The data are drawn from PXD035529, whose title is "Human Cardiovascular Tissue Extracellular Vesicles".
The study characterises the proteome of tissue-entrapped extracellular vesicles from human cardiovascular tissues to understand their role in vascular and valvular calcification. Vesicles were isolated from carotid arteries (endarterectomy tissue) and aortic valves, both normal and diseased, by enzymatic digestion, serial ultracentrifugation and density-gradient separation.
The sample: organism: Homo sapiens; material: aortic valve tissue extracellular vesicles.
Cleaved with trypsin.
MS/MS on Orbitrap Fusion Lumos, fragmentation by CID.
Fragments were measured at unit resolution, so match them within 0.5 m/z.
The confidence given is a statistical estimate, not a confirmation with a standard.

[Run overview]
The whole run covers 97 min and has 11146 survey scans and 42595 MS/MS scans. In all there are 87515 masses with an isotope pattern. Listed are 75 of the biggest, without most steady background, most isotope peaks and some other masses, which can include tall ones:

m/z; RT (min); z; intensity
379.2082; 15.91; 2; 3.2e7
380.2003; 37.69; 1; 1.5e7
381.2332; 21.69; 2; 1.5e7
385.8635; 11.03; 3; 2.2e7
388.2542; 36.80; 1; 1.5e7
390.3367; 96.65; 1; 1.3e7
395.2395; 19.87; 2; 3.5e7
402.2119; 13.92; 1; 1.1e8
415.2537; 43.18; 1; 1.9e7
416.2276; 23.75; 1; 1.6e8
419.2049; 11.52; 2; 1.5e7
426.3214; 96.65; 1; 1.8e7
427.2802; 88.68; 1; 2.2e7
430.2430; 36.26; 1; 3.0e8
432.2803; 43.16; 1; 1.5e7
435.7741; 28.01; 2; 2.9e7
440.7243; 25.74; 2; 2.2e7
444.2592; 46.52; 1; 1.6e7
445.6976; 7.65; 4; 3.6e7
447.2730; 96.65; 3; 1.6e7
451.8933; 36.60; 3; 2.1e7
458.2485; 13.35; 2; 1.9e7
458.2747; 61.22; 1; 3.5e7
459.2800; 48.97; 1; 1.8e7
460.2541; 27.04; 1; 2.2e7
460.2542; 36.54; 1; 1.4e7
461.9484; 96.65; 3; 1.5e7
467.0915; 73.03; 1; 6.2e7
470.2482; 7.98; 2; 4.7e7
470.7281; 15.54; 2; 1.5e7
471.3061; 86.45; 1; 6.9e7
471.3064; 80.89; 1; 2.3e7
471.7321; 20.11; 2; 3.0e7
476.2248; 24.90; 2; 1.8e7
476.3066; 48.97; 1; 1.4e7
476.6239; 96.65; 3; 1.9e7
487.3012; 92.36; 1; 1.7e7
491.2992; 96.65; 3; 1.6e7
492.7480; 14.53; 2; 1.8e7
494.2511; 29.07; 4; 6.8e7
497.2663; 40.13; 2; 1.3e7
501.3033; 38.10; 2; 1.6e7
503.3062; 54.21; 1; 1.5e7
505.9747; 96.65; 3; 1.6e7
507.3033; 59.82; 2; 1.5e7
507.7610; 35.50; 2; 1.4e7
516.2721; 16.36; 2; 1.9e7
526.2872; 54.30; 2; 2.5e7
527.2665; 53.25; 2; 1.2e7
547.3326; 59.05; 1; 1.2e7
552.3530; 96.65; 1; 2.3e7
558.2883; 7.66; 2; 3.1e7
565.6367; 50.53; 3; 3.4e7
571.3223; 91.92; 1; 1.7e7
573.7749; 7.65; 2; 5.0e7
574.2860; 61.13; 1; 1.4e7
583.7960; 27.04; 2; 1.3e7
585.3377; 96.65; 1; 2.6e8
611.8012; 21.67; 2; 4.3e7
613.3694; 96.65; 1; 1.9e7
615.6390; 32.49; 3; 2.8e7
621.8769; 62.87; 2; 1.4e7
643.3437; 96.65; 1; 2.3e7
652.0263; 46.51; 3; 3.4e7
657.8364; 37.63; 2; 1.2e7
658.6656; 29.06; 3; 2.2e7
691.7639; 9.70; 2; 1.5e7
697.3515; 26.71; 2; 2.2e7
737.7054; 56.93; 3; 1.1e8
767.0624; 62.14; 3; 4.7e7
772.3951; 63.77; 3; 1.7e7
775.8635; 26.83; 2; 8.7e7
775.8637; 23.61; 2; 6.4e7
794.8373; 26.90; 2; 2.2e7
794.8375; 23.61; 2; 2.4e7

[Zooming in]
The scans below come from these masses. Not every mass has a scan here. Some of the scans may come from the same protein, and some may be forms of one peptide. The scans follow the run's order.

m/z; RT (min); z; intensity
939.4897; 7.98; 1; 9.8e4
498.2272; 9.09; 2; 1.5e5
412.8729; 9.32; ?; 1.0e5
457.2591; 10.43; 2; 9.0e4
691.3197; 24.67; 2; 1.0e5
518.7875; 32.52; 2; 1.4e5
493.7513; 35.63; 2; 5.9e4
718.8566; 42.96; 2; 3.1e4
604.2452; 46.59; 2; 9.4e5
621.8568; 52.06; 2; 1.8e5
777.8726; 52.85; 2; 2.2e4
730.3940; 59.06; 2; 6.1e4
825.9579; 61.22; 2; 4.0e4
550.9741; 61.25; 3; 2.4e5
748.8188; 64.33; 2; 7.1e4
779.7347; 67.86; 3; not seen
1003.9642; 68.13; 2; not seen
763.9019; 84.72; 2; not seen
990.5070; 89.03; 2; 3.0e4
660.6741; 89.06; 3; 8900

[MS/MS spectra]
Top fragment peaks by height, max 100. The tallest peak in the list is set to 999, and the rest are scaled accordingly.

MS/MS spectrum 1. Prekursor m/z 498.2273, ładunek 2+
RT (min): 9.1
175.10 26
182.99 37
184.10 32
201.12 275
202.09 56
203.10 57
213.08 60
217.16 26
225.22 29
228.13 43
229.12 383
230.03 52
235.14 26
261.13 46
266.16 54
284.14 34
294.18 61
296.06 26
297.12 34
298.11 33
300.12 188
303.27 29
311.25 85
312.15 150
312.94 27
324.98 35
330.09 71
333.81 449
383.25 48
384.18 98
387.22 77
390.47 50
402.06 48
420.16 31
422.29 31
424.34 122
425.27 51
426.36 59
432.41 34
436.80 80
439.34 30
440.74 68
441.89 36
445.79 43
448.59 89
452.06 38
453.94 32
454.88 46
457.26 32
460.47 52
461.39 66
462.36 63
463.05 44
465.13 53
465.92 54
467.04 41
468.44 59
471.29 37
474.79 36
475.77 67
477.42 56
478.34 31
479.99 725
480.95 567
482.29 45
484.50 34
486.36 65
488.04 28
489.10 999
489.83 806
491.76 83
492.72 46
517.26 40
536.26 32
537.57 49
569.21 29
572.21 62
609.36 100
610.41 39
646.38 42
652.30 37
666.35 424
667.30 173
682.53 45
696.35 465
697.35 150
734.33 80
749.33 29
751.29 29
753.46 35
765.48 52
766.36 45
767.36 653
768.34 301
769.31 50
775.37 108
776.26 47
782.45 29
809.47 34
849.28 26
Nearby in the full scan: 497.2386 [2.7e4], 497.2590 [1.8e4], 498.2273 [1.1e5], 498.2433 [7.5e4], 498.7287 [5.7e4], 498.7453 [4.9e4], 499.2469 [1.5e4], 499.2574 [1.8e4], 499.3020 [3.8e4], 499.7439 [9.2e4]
Possible peptides:
* DLASNAM[Dioxidation]NK, probability 0.90
Fragment annotation: a2+ 201.12, b2+ 229.12, y2+ 261.13, b3+ 300.12, y7++ 384.18, b4+ 387.22, y3+ 424.34, parent-H2O++ 489.10, b6+ 572.21, y5+ 609.36, y5+ iso1 610.41, y6+ 696.35, y6+ iso1 697.35, y7-H2O+ 749.33, y7+ 767.36, y7+ iso1 768.34, b8+ 849.28

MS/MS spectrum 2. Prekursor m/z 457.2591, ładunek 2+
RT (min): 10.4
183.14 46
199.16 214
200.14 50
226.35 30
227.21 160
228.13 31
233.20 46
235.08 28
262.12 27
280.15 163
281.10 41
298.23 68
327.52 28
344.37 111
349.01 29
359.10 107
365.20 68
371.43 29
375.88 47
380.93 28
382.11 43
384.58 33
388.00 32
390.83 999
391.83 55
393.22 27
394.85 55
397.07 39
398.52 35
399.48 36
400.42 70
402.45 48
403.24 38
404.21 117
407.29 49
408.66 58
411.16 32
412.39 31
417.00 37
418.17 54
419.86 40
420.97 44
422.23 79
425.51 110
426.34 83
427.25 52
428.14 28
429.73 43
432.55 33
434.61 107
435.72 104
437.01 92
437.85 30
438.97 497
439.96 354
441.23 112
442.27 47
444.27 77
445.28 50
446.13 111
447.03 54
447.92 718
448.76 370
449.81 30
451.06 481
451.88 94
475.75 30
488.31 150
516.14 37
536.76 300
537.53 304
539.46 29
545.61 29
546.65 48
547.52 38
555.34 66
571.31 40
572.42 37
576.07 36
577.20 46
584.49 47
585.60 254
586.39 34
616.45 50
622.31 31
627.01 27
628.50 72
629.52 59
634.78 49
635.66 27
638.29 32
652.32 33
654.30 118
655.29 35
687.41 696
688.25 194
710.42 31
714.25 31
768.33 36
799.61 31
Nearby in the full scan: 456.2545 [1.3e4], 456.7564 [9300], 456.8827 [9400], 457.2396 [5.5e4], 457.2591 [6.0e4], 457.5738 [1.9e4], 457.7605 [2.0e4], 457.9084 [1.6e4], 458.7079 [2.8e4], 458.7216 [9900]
Possible peptides:
* IIAQEPSR, probability 0.99
Fragment annotation: a2+ 199.16, b2+ 227.21, y2+ 262.12, b3-H2O+ 280.15, b3+ 298.23, y6++ 344.37, y3+ 359.10, parent-H2O++ 447.92, y4+ 488.31, b5+ 555.34, b6+ 652.32, y6+ 687.41, y6+ iso1 688.25

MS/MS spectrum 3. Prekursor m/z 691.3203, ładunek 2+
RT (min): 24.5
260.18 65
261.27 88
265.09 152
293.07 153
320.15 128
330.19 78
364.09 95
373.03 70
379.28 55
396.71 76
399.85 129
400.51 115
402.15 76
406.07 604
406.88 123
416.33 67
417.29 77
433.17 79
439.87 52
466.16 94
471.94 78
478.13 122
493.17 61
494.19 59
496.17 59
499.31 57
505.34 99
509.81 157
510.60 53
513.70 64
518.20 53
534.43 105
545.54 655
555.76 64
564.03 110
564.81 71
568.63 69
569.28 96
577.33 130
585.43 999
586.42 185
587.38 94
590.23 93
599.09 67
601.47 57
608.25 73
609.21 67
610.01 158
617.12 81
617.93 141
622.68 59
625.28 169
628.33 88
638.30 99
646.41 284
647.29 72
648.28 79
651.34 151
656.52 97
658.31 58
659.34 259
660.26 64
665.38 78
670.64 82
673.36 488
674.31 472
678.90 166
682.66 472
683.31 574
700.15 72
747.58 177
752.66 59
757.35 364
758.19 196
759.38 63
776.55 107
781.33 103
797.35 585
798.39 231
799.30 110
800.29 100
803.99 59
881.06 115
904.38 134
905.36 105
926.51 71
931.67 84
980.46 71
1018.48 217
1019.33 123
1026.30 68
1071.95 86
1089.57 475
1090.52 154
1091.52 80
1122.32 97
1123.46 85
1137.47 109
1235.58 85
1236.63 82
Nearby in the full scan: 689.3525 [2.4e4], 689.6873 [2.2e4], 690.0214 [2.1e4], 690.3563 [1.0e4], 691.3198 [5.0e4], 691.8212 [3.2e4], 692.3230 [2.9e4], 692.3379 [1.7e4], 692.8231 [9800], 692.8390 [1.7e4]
Possible peptides:
* YEANM[Oxidation]GDPEVLK, probability 0.99
Fragment annotation: y2+ 260.18, a2+ 265.09, b2+ 293.07, b3+ 364.09, y7++ 379.28, b4+ 478.13, y9++ 509.81, y10++ 545.54, y5+ 585.43, y5+ iso1 586.42, b5-NH3+ 608.25, y11++ 610.01, b5+ 625.28, b6-NH3+ 665.38, parent-H2O++ 682.66, y7+ 757.35, y7+ iso1 758.19, b7+ 797.35, b7+ iso1 798.39, y8+ 904.38, y9+ 1018.48, y9+ iso1 1019.33, y10+ 1089.57, y10+ iso1 1090.52, b11+ 1235.58, b11+ iso1 1236.63

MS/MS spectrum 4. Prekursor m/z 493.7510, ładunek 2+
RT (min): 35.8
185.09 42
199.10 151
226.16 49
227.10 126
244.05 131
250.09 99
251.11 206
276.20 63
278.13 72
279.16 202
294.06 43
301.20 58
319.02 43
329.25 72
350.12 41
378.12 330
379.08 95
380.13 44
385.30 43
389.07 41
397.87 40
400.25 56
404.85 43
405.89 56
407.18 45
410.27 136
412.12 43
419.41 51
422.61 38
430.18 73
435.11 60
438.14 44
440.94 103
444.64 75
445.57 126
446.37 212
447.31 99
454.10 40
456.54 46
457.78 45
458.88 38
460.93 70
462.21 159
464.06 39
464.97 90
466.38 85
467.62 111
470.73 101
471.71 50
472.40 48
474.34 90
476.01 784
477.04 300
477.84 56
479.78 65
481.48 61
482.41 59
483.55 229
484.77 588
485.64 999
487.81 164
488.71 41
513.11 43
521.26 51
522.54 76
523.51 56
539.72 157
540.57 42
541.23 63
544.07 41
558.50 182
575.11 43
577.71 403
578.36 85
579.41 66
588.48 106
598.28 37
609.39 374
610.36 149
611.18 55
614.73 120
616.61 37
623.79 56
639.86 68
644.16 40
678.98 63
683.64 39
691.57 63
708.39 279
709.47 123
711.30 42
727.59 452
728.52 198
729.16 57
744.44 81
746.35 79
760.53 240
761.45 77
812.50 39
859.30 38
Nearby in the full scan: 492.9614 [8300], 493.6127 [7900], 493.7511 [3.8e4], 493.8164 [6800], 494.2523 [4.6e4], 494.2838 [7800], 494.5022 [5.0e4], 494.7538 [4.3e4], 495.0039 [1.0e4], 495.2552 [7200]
Possible peptides:
* DYVYGITR, probability 0.99
Fragment annotation: a2+ 251.11, y2+ 276.20, b2+ 279.16, a3+ 350.12, b3+ 378.12, b3+ iso1 379.08, y4+ 446.37, parent-H2O++ 484.77, parent-NH3++ 485.64, b4+ 541.23, b5+ 598.28, y5+ 609.39, y5+ iso1 610.36, y6+ 708.39, y6+ iso1 709.47, b6+ 711.30, b7+ 812.50

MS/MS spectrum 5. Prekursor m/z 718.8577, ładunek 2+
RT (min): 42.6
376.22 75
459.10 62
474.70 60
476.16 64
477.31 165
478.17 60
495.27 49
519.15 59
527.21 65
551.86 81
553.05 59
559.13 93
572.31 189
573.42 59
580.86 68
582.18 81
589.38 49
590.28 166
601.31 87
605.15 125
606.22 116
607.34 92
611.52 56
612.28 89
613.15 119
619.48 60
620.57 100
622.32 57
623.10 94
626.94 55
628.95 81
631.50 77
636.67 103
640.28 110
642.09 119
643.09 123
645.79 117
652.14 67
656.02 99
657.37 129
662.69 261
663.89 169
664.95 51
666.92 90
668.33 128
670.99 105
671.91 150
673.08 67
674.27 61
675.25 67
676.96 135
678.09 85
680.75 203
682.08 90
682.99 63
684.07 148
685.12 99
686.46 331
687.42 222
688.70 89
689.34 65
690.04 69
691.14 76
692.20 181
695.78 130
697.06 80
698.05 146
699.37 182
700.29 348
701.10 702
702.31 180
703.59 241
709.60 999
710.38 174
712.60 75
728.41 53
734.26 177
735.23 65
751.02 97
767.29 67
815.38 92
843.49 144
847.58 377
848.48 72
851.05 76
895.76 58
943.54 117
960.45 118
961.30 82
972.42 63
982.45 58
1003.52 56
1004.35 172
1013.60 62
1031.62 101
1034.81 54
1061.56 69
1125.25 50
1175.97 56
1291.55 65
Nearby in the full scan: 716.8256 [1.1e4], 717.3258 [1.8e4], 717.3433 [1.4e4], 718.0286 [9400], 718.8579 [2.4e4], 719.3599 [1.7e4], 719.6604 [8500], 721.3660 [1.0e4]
Possible peptides:
* M[Oxidation]DLTILQSGTDAR, probability 0.99
Fragment annotation: b3+ 376.22, b4+ 477.31, b4+ iso1 478.17, y5+ 519.15, b5-H2O+ 572.31, b5-H2O+ iso1 573.42, y6-NH3+ 589.38, b5+ 590.28, b6+ 703.59, parent-H2O++ 709.60, y7+ 734.26, y7+ iso1 735.23, y8+ 847.58, y8+ iso1 848.48, y9-NH3+ 943.54, y9+ 960.45, y9+ iso1 961.30, y10+ 1061.56

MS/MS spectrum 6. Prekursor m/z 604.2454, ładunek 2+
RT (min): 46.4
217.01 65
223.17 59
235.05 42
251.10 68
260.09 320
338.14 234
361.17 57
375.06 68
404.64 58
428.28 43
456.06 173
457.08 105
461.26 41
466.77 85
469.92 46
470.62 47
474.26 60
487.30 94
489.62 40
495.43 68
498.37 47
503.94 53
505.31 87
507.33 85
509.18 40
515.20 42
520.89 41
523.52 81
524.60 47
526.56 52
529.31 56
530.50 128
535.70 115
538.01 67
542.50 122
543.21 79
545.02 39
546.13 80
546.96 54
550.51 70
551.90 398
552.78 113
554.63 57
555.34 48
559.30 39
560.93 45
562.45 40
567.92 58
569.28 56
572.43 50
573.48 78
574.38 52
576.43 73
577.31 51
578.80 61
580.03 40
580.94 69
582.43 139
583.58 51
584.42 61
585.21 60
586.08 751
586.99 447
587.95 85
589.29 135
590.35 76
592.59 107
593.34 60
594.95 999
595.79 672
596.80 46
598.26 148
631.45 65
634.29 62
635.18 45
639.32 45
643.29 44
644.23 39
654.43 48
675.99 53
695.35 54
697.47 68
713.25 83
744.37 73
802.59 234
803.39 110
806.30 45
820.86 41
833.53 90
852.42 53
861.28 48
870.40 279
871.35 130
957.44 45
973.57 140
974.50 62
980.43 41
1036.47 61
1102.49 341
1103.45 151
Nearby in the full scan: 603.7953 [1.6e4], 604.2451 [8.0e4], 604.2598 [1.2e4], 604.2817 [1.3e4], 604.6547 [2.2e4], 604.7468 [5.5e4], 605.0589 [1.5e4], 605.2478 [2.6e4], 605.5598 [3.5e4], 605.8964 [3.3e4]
Possible peptides:
* SYSPYDM[Oxidation]LES, probability 0.99
Fragment annotation: a2+ 223.17, y2+ 235.05, b2+ 251.10, b3+ 338.14, parent-H2O++ 594.95, b5+ 598.26, b6-H2O+ 695.35, b6+ 713.25, y7-H2O+ 852.42, y7+ 870.40, y7+ iso1 871.35, y8+ 957.44, b8+ 973.57, b8+ iso1 974.50, b9+ 1102.49, b9+ iso1 1103.45

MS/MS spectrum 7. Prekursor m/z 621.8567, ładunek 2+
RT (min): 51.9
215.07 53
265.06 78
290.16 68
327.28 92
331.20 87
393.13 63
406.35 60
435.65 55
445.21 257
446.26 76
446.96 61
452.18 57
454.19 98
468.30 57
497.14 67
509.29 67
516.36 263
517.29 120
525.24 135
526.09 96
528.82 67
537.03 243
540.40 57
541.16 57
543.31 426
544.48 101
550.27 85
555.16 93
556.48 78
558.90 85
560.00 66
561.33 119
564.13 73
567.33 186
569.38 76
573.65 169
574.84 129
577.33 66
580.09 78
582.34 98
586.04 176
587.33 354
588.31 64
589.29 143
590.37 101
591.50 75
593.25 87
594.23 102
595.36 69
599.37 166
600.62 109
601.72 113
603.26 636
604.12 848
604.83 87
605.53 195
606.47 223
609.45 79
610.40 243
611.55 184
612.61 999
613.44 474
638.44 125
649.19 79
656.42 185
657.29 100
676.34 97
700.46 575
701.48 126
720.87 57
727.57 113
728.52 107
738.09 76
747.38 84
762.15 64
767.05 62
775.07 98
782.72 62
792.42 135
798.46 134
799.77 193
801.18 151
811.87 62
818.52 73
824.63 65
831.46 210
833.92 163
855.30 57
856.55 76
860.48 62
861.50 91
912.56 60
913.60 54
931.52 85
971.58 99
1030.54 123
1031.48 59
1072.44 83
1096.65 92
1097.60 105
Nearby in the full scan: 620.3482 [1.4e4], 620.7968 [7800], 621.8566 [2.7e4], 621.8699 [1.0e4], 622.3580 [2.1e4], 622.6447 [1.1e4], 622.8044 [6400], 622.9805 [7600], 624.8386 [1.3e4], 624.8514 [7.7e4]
Possible peptides:
* GLTDGVIAAGGALK, probability 0.99
Fragment annotation: y3+ 331.20, y5+ 445.21, y5+ iso1 446.26, y6+ 516.36, y6+ iso1 517.29, b6-H2O+ 525.24, y12++ 537.03, b6+ 543.31, b6+ iso1 544.48, y7-H2O+ 569.38, y7+ 587.33, y7+ iso1 588.31, parent-H2O++ 612.61, b7-H2O+ 638.44, b7+ 656.42, b7+ iso1 657.29, y8+ 700.46, y8+ iso1 701.48, b8+ 727.57, b9+ 798.46, y10+ 856.55, b11+ 912.56, y11+ 971.58, b13+ 1096.65

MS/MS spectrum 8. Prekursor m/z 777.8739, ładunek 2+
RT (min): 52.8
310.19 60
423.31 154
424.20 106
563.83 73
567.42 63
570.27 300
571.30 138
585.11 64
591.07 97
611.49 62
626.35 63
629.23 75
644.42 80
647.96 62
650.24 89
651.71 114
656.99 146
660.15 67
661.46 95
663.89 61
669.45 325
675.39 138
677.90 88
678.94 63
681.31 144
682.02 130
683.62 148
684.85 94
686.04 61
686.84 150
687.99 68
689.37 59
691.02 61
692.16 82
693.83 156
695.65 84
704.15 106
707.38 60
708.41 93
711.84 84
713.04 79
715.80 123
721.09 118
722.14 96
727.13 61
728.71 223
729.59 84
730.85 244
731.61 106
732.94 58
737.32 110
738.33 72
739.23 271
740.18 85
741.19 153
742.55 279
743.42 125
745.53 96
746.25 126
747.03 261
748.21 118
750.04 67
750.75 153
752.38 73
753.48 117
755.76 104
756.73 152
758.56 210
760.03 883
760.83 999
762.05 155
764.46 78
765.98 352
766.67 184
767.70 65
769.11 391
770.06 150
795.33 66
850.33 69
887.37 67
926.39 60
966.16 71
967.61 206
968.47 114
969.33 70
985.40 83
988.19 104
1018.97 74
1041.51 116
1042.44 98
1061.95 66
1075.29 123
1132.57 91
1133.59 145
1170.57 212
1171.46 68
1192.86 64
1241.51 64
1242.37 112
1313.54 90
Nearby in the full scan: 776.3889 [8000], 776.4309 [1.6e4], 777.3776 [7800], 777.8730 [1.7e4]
Possible peptides:
* ELAAEDEQVFLM[Dioxidation]K, probability 0.90
Fragment annotation: y2+ 310.19, y3+ 423.31, y4+ 570.27, y4+ iso1 571.30, b6+ 629.23, y11++ 656.99, y5+ 669.45, parent-H2O++ 769.11, y8+ 1041.51, y8+ iso1 1042.44, b10+ 1132.57, y9+ 1170.57, y9+ iso1 1171.46

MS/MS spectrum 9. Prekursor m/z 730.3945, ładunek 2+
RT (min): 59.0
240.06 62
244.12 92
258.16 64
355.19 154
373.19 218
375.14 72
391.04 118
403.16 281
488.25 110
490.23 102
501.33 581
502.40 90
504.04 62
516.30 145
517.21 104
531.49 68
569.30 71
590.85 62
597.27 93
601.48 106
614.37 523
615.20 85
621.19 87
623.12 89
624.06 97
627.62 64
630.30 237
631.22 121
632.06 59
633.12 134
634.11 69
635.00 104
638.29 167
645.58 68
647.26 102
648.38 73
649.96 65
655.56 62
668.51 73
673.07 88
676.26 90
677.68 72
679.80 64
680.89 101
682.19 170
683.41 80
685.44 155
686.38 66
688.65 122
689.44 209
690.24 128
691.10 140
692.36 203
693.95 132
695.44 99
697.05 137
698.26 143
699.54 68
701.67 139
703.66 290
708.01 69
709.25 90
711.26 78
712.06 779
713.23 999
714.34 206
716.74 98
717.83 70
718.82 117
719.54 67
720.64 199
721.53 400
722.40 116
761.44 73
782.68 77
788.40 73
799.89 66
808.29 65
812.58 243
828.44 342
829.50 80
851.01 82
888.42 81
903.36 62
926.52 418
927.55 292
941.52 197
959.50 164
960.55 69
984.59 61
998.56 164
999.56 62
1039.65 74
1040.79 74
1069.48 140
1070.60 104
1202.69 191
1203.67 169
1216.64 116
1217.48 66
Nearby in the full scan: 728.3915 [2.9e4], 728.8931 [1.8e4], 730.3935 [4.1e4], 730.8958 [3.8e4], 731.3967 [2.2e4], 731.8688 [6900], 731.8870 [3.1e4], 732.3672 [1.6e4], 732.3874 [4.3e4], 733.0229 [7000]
Possible peptides:
* EQYLNVVLGAEPK, probability 0.99
Fragment annotation: b2-H2O+ 240.06, y2+ 244.12, b2+ 258.16, y3-H2O+ 355.19, y3+ 373.19, b3-H2O+ 403.16, y5+ 501.33, y5+ iso1 502.40, b4-H2O+ 516.30, y6+ 614.37, y6+ iso1 615.20, b5-H2O+ 630.30, y7-H2O+ 695.44, y7+ 713.23, y7+ iso1 714.34, parent-H2O++ 721.53, y8+ 812.58, b7-H2O+ 828.44, b7-H2O+ iso1 829.50, y9+ 926.52, y9+ iso1 927.55, b8-H2O+ 941.52, b8+ 959.50, b8+ iso1 960.55, b9-H2O+ 998.56, y10+ 1039.65, b10-H2O+ 1069.48, b10-H2O+ iso1 1070.60, y11+ 1202.69, y11+ iso1 1203.67, b11+ 1216.64, b11+ iso1 1217.48

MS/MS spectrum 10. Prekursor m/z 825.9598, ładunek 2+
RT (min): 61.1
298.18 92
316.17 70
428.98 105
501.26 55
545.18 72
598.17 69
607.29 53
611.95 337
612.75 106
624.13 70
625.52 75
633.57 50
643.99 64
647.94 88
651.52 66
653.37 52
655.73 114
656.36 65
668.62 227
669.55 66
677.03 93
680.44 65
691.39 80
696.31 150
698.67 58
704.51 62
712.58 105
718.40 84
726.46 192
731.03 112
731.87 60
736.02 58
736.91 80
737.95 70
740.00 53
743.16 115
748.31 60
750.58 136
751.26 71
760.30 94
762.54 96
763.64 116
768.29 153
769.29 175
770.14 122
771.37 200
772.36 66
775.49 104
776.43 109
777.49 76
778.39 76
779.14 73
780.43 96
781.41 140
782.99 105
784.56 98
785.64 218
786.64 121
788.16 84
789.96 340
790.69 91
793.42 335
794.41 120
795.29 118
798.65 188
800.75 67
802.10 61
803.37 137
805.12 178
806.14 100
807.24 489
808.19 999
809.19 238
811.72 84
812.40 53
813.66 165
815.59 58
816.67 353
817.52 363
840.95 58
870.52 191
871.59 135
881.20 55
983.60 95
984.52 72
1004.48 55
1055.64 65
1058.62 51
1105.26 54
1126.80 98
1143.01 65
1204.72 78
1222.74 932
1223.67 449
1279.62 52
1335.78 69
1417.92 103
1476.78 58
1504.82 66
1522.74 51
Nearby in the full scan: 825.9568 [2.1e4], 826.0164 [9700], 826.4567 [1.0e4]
Possible peptides:
* DTVLPAALGHIDTLSK, probability 0.99
Fragment annotation: b3-H2O+ 298.18, b3+ 316.17, y12++ 611.95, y13++ or b7+ 668.62, b8+ 781.41, y7+ 813.66, parent-H2O++ 816.67, y8+ 870.52, y8+ iso1 871.59, y9+ 983.60, y9+ iso1 984.52, y12-H2O+ 1204.72, y12+ 1222.74, y12+ iso1 1223.67, y13+ 1335.78, b14+ or y14-NH3+ 1417.92, b15+ 1504.82

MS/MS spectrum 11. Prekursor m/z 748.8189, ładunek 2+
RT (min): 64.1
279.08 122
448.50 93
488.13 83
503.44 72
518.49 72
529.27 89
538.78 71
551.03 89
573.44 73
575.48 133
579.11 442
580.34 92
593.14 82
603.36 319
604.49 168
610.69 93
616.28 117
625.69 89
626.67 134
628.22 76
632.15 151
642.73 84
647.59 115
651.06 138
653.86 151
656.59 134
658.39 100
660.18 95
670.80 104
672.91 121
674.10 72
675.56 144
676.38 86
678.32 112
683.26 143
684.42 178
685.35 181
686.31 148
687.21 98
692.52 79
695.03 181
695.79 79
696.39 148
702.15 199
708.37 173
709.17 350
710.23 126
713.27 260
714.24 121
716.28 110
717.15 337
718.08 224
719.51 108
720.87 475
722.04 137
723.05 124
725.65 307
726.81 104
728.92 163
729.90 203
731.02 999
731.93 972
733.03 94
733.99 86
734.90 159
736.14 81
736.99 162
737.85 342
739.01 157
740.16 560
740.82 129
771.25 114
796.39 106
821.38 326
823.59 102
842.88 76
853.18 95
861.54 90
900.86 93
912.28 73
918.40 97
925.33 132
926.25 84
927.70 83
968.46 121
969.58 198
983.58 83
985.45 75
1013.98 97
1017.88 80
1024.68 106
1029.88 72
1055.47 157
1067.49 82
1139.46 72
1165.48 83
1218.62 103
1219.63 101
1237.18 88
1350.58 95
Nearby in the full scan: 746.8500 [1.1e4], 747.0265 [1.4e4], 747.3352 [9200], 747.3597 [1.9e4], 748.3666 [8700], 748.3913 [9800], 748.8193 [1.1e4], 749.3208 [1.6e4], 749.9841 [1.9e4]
Possible peptides:
* DM[Dioxidation]YSFLEDM[Oxidation]GLK, probability 0.40
Fragment annotation: b2+ 279.08, b4+ 529.27, y5+ 579.11, y6+ 708.37, parent-H2O++ 740.16, b6-H2O+ 771.25, y7+ 821.38, b7+ 918.40, y8+ 968.46, y9+ 1055.47, y10+ 1218.62, b11+ 1350.58

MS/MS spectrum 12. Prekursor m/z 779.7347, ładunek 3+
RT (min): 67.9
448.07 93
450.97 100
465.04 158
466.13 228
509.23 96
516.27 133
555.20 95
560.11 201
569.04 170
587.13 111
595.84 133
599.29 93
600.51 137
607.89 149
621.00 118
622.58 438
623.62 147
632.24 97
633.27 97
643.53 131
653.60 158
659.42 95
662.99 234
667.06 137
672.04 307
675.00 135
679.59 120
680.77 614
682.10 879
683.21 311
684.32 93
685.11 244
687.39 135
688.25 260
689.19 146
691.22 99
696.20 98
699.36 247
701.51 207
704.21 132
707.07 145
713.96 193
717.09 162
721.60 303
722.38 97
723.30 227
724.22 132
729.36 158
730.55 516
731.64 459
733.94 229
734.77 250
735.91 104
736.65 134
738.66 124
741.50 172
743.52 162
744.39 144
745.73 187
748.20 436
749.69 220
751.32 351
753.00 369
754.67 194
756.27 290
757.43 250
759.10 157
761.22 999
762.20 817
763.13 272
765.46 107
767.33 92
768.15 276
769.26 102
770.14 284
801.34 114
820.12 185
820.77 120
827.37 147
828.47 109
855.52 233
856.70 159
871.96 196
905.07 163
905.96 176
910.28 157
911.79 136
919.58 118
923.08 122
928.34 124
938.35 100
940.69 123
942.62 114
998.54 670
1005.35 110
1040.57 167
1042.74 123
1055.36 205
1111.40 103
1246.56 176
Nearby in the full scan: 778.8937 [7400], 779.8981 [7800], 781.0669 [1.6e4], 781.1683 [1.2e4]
Possible peptides:
* NDLDAVALM[Dioxidation]HPDGSAVVVVLNR, probability 0.85
Fragment annotation: y5+ 600.51, b12++ 662.99, y13++ 682.10, y6+ or b7+ 699.36, b14++ 734.77, y15++ or b16++ 820.12, y16++ 855.52, y17++ 905.07, y18++ 940.69

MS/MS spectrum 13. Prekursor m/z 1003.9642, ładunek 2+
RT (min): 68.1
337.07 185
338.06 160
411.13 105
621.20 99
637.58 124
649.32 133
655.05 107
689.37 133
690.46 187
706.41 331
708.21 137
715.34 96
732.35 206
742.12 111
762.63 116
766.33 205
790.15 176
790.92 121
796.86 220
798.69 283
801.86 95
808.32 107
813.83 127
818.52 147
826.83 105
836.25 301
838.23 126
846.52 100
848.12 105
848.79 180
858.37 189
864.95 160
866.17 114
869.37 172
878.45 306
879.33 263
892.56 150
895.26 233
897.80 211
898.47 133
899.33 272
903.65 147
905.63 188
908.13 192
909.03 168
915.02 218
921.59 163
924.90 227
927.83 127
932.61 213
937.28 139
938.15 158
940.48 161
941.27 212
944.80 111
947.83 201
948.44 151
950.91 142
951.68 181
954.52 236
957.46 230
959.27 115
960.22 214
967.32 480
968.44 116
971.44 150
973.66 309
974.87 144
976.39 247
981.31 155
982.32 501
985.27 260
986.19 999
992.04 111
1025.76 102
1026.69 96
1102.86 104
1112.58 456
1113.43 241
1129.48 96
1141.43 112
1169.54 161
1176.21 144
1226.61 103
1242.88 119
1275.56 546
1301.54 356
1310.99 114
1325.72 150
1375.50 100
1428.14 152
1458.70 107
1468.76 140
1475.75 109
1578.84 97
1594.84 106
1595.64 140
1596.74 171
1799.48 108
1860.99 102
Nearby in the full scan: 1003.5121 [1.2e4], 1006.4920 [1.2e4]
Possible peptides:
* LNEM[Dioxidation]IVYSFGDPSNNFK, probability 0.35
Fragment annotation: y6-NH3+ 689.37, y6+ 706.41, b6-NH3+ 715.34, b6+ 732.35, y8+ 878.45, b7+ 895.26, b8+ 982.32, y10+ 1112.58, y10+ iso1 1113.43, b9+ 1129.48, b10-NH3+ 1169.54, y11+ 1275.56, b11+ 1301.54, b16+ 1860.99

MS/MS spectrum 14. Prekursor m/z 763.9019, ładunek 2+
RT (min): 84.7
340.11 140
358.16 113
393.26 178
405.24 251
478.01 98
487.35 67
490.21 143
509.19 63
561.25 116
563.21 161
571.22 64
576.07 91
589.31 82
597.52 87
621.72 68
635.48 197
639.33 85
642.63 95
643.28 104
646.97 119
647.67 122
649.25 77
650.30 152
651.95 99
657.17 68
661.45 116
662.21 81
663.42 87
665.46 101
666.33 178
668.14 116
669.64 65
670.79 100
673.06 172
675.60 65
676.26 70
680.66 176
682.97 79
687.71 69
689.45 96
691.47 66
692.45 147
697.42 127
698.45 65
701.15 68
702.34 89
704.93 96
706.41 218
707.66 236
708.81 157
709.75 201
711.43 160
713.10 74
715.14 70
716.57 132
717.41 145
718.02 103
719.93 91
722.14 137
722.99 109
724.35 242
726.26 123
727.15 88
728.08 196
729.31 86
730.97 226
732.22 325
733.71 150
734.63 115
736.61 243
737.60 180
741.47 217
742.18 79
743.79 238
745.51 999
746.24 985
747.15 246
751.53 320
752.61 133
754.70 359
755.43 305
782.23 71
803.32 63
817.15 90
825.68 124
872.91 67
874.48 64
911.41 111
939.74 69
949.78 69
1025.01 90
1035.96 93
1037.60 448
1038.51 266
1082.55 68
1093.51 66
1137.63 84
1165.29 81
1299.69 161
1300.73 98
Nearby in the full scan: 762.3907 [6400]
Possible peptides: not identified

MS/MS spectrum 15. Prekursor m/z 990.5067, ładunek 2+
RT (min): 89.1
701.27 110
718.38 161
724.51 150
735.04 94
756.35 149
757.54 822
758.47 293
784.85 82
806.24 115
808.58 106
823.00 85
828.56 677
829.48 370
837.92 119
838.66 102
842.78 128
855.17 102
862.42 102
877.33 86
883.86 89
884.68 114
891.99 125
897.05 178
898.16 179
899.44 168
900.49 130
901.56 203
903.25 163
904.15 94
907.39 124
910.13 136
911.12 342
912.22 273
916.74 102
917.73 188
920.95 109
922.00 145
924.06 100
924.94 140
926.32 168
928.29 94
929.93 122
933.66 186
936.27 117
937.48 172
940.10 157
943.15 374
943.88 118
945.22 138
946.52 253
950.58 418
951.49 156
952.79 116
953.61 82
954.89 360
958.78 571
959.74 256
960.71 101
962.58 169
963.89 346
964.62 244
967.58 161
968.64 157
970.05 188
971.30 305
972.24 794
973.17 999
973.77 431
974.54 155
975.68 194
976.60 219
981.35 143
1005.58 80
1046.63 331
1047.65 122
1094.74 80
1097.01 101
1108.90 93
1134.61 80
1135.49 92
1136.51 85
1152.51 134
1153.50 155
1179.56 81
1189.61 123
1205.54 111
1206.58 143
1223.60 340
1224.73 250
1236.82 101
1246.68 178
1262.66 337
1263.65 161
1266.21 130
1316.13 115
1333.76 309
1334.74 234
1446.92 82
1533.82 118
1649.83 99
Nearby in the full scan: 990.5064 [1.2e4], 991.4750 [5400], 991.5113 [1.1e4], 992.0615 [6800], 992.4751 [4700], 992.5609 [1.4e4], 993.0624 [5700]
Possible peptides:
* NAFNSLASEAFAPLADTLK, probability 0.99
Fragment annotation: b7+ 718.38, y7+ 757.54, y7+ iso1 758.47, y8+ 828.56, y8+ iso1 829.48, y17++ 898.16, y18++ 933.66, y9+ 975.68, b10+ 1005.58, y10+ 1046.63, y10+ iso1 1047.65, b11-H2O+ 1134.61, b11+ 1152.51, b12-NH3+ 1206.58, b12+ 1223.60, b12+ iso1 1224.73, y12+ 1262.66, y12+ iso1 1263.65, y13+ 1333.76, y13+ iso1 1334.74, y14+ 1446.92, y15+ 1533.82

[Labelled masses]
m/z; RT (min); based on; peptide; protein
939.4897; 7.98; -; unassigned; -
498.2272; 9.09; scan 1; DLASNAM[Dioxidation]NK; cloSI
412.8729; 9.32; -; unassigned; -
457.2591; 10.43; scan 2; IIAQEPSR; Peptide ABC transporter substrate-binding protein (A0A4U9RLL0)
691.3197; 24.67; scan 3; YEANM[Oxidation]GDPEVLK; cloSI
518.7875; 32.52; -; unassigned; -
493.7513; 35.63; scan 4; DYVYGITR; Peptide ABC transporter substrate-binding protein (A0A4U9RLL0)
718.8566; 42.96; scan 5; M[Oxidation]DLTILQSGTDAR; Peptide ABC transporter substrate-binding protein (A0A4U9RLL0)
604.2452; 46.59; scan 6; SYSPYDM[Oxidation]LES; ANXA2 (or a close relative)
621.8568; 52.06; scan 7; GLTDGVIAAGGALK; Phage protein (A0A4U9RQF1)
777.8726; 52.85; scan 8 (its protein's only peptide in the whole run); ELAAEDEQVFLM[Dioxidation]K; DYNC1LI2 (rests on one peptide)
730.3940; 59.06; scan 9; EQYLNVVLGAEPK; Peptide ABC transporter substrate-binding protein (A0A4U9RLL0)
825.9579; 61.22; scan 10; DTVLPAALGHIDTLSK; Phage protein (A0A4U9RQF1)
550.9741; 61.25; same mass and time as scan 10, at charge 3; DTVLPAALGHIDTLSK; Phage protein (A0A4U9RQF1)
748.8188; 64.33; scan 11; DM[Dioxidation]YSFLEDM[Oxidation]GLK (only a guess); A2M, if the peptide is right
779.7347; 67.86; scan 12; NDLDAVALM[Dioxidation]HPDGSAVVVVLNR; GBA1
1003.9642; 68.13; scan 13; LNEM[Dioxidation]IVYSFGDPSNNFK (only a guess); cloSI, if the peptide is right
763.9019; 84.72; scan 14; unassigned; -
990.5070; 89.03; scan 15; NAFNSLASEAFAPLADTLK; Phage protein (A0A4U9RQF1)
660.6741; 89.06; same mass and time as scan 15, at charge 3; NAFNSLASEAFAPLADTLK; Phage protein (A0A4U9RQF1)

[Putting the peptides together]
- Scans 1 and 3: 2 peptides of Clostripain (cloSI, P09870, Hathewaya histolytica). These scans cover residues 143-154 and 410-418 of its 526 residues. Scan 13 may belong here too.
- Scans 2, 4, 5 and 9: 4 peptides of Peptide ABC transporter substrate-binding protein (oppA_5, A0A4U9RLL0, Hathewaya histolytica). These scans cover residues 42-54, 125-132, 257-264 and 399-411 of its 558 residues.
- Scans 7, 10 and 15: 3 peptides of Phage protein (NCTC503_02174, A0A4U9RQF1, Hathewaya histolytica). These scans cover residues 41-54 and 76-110 of its 564 residues.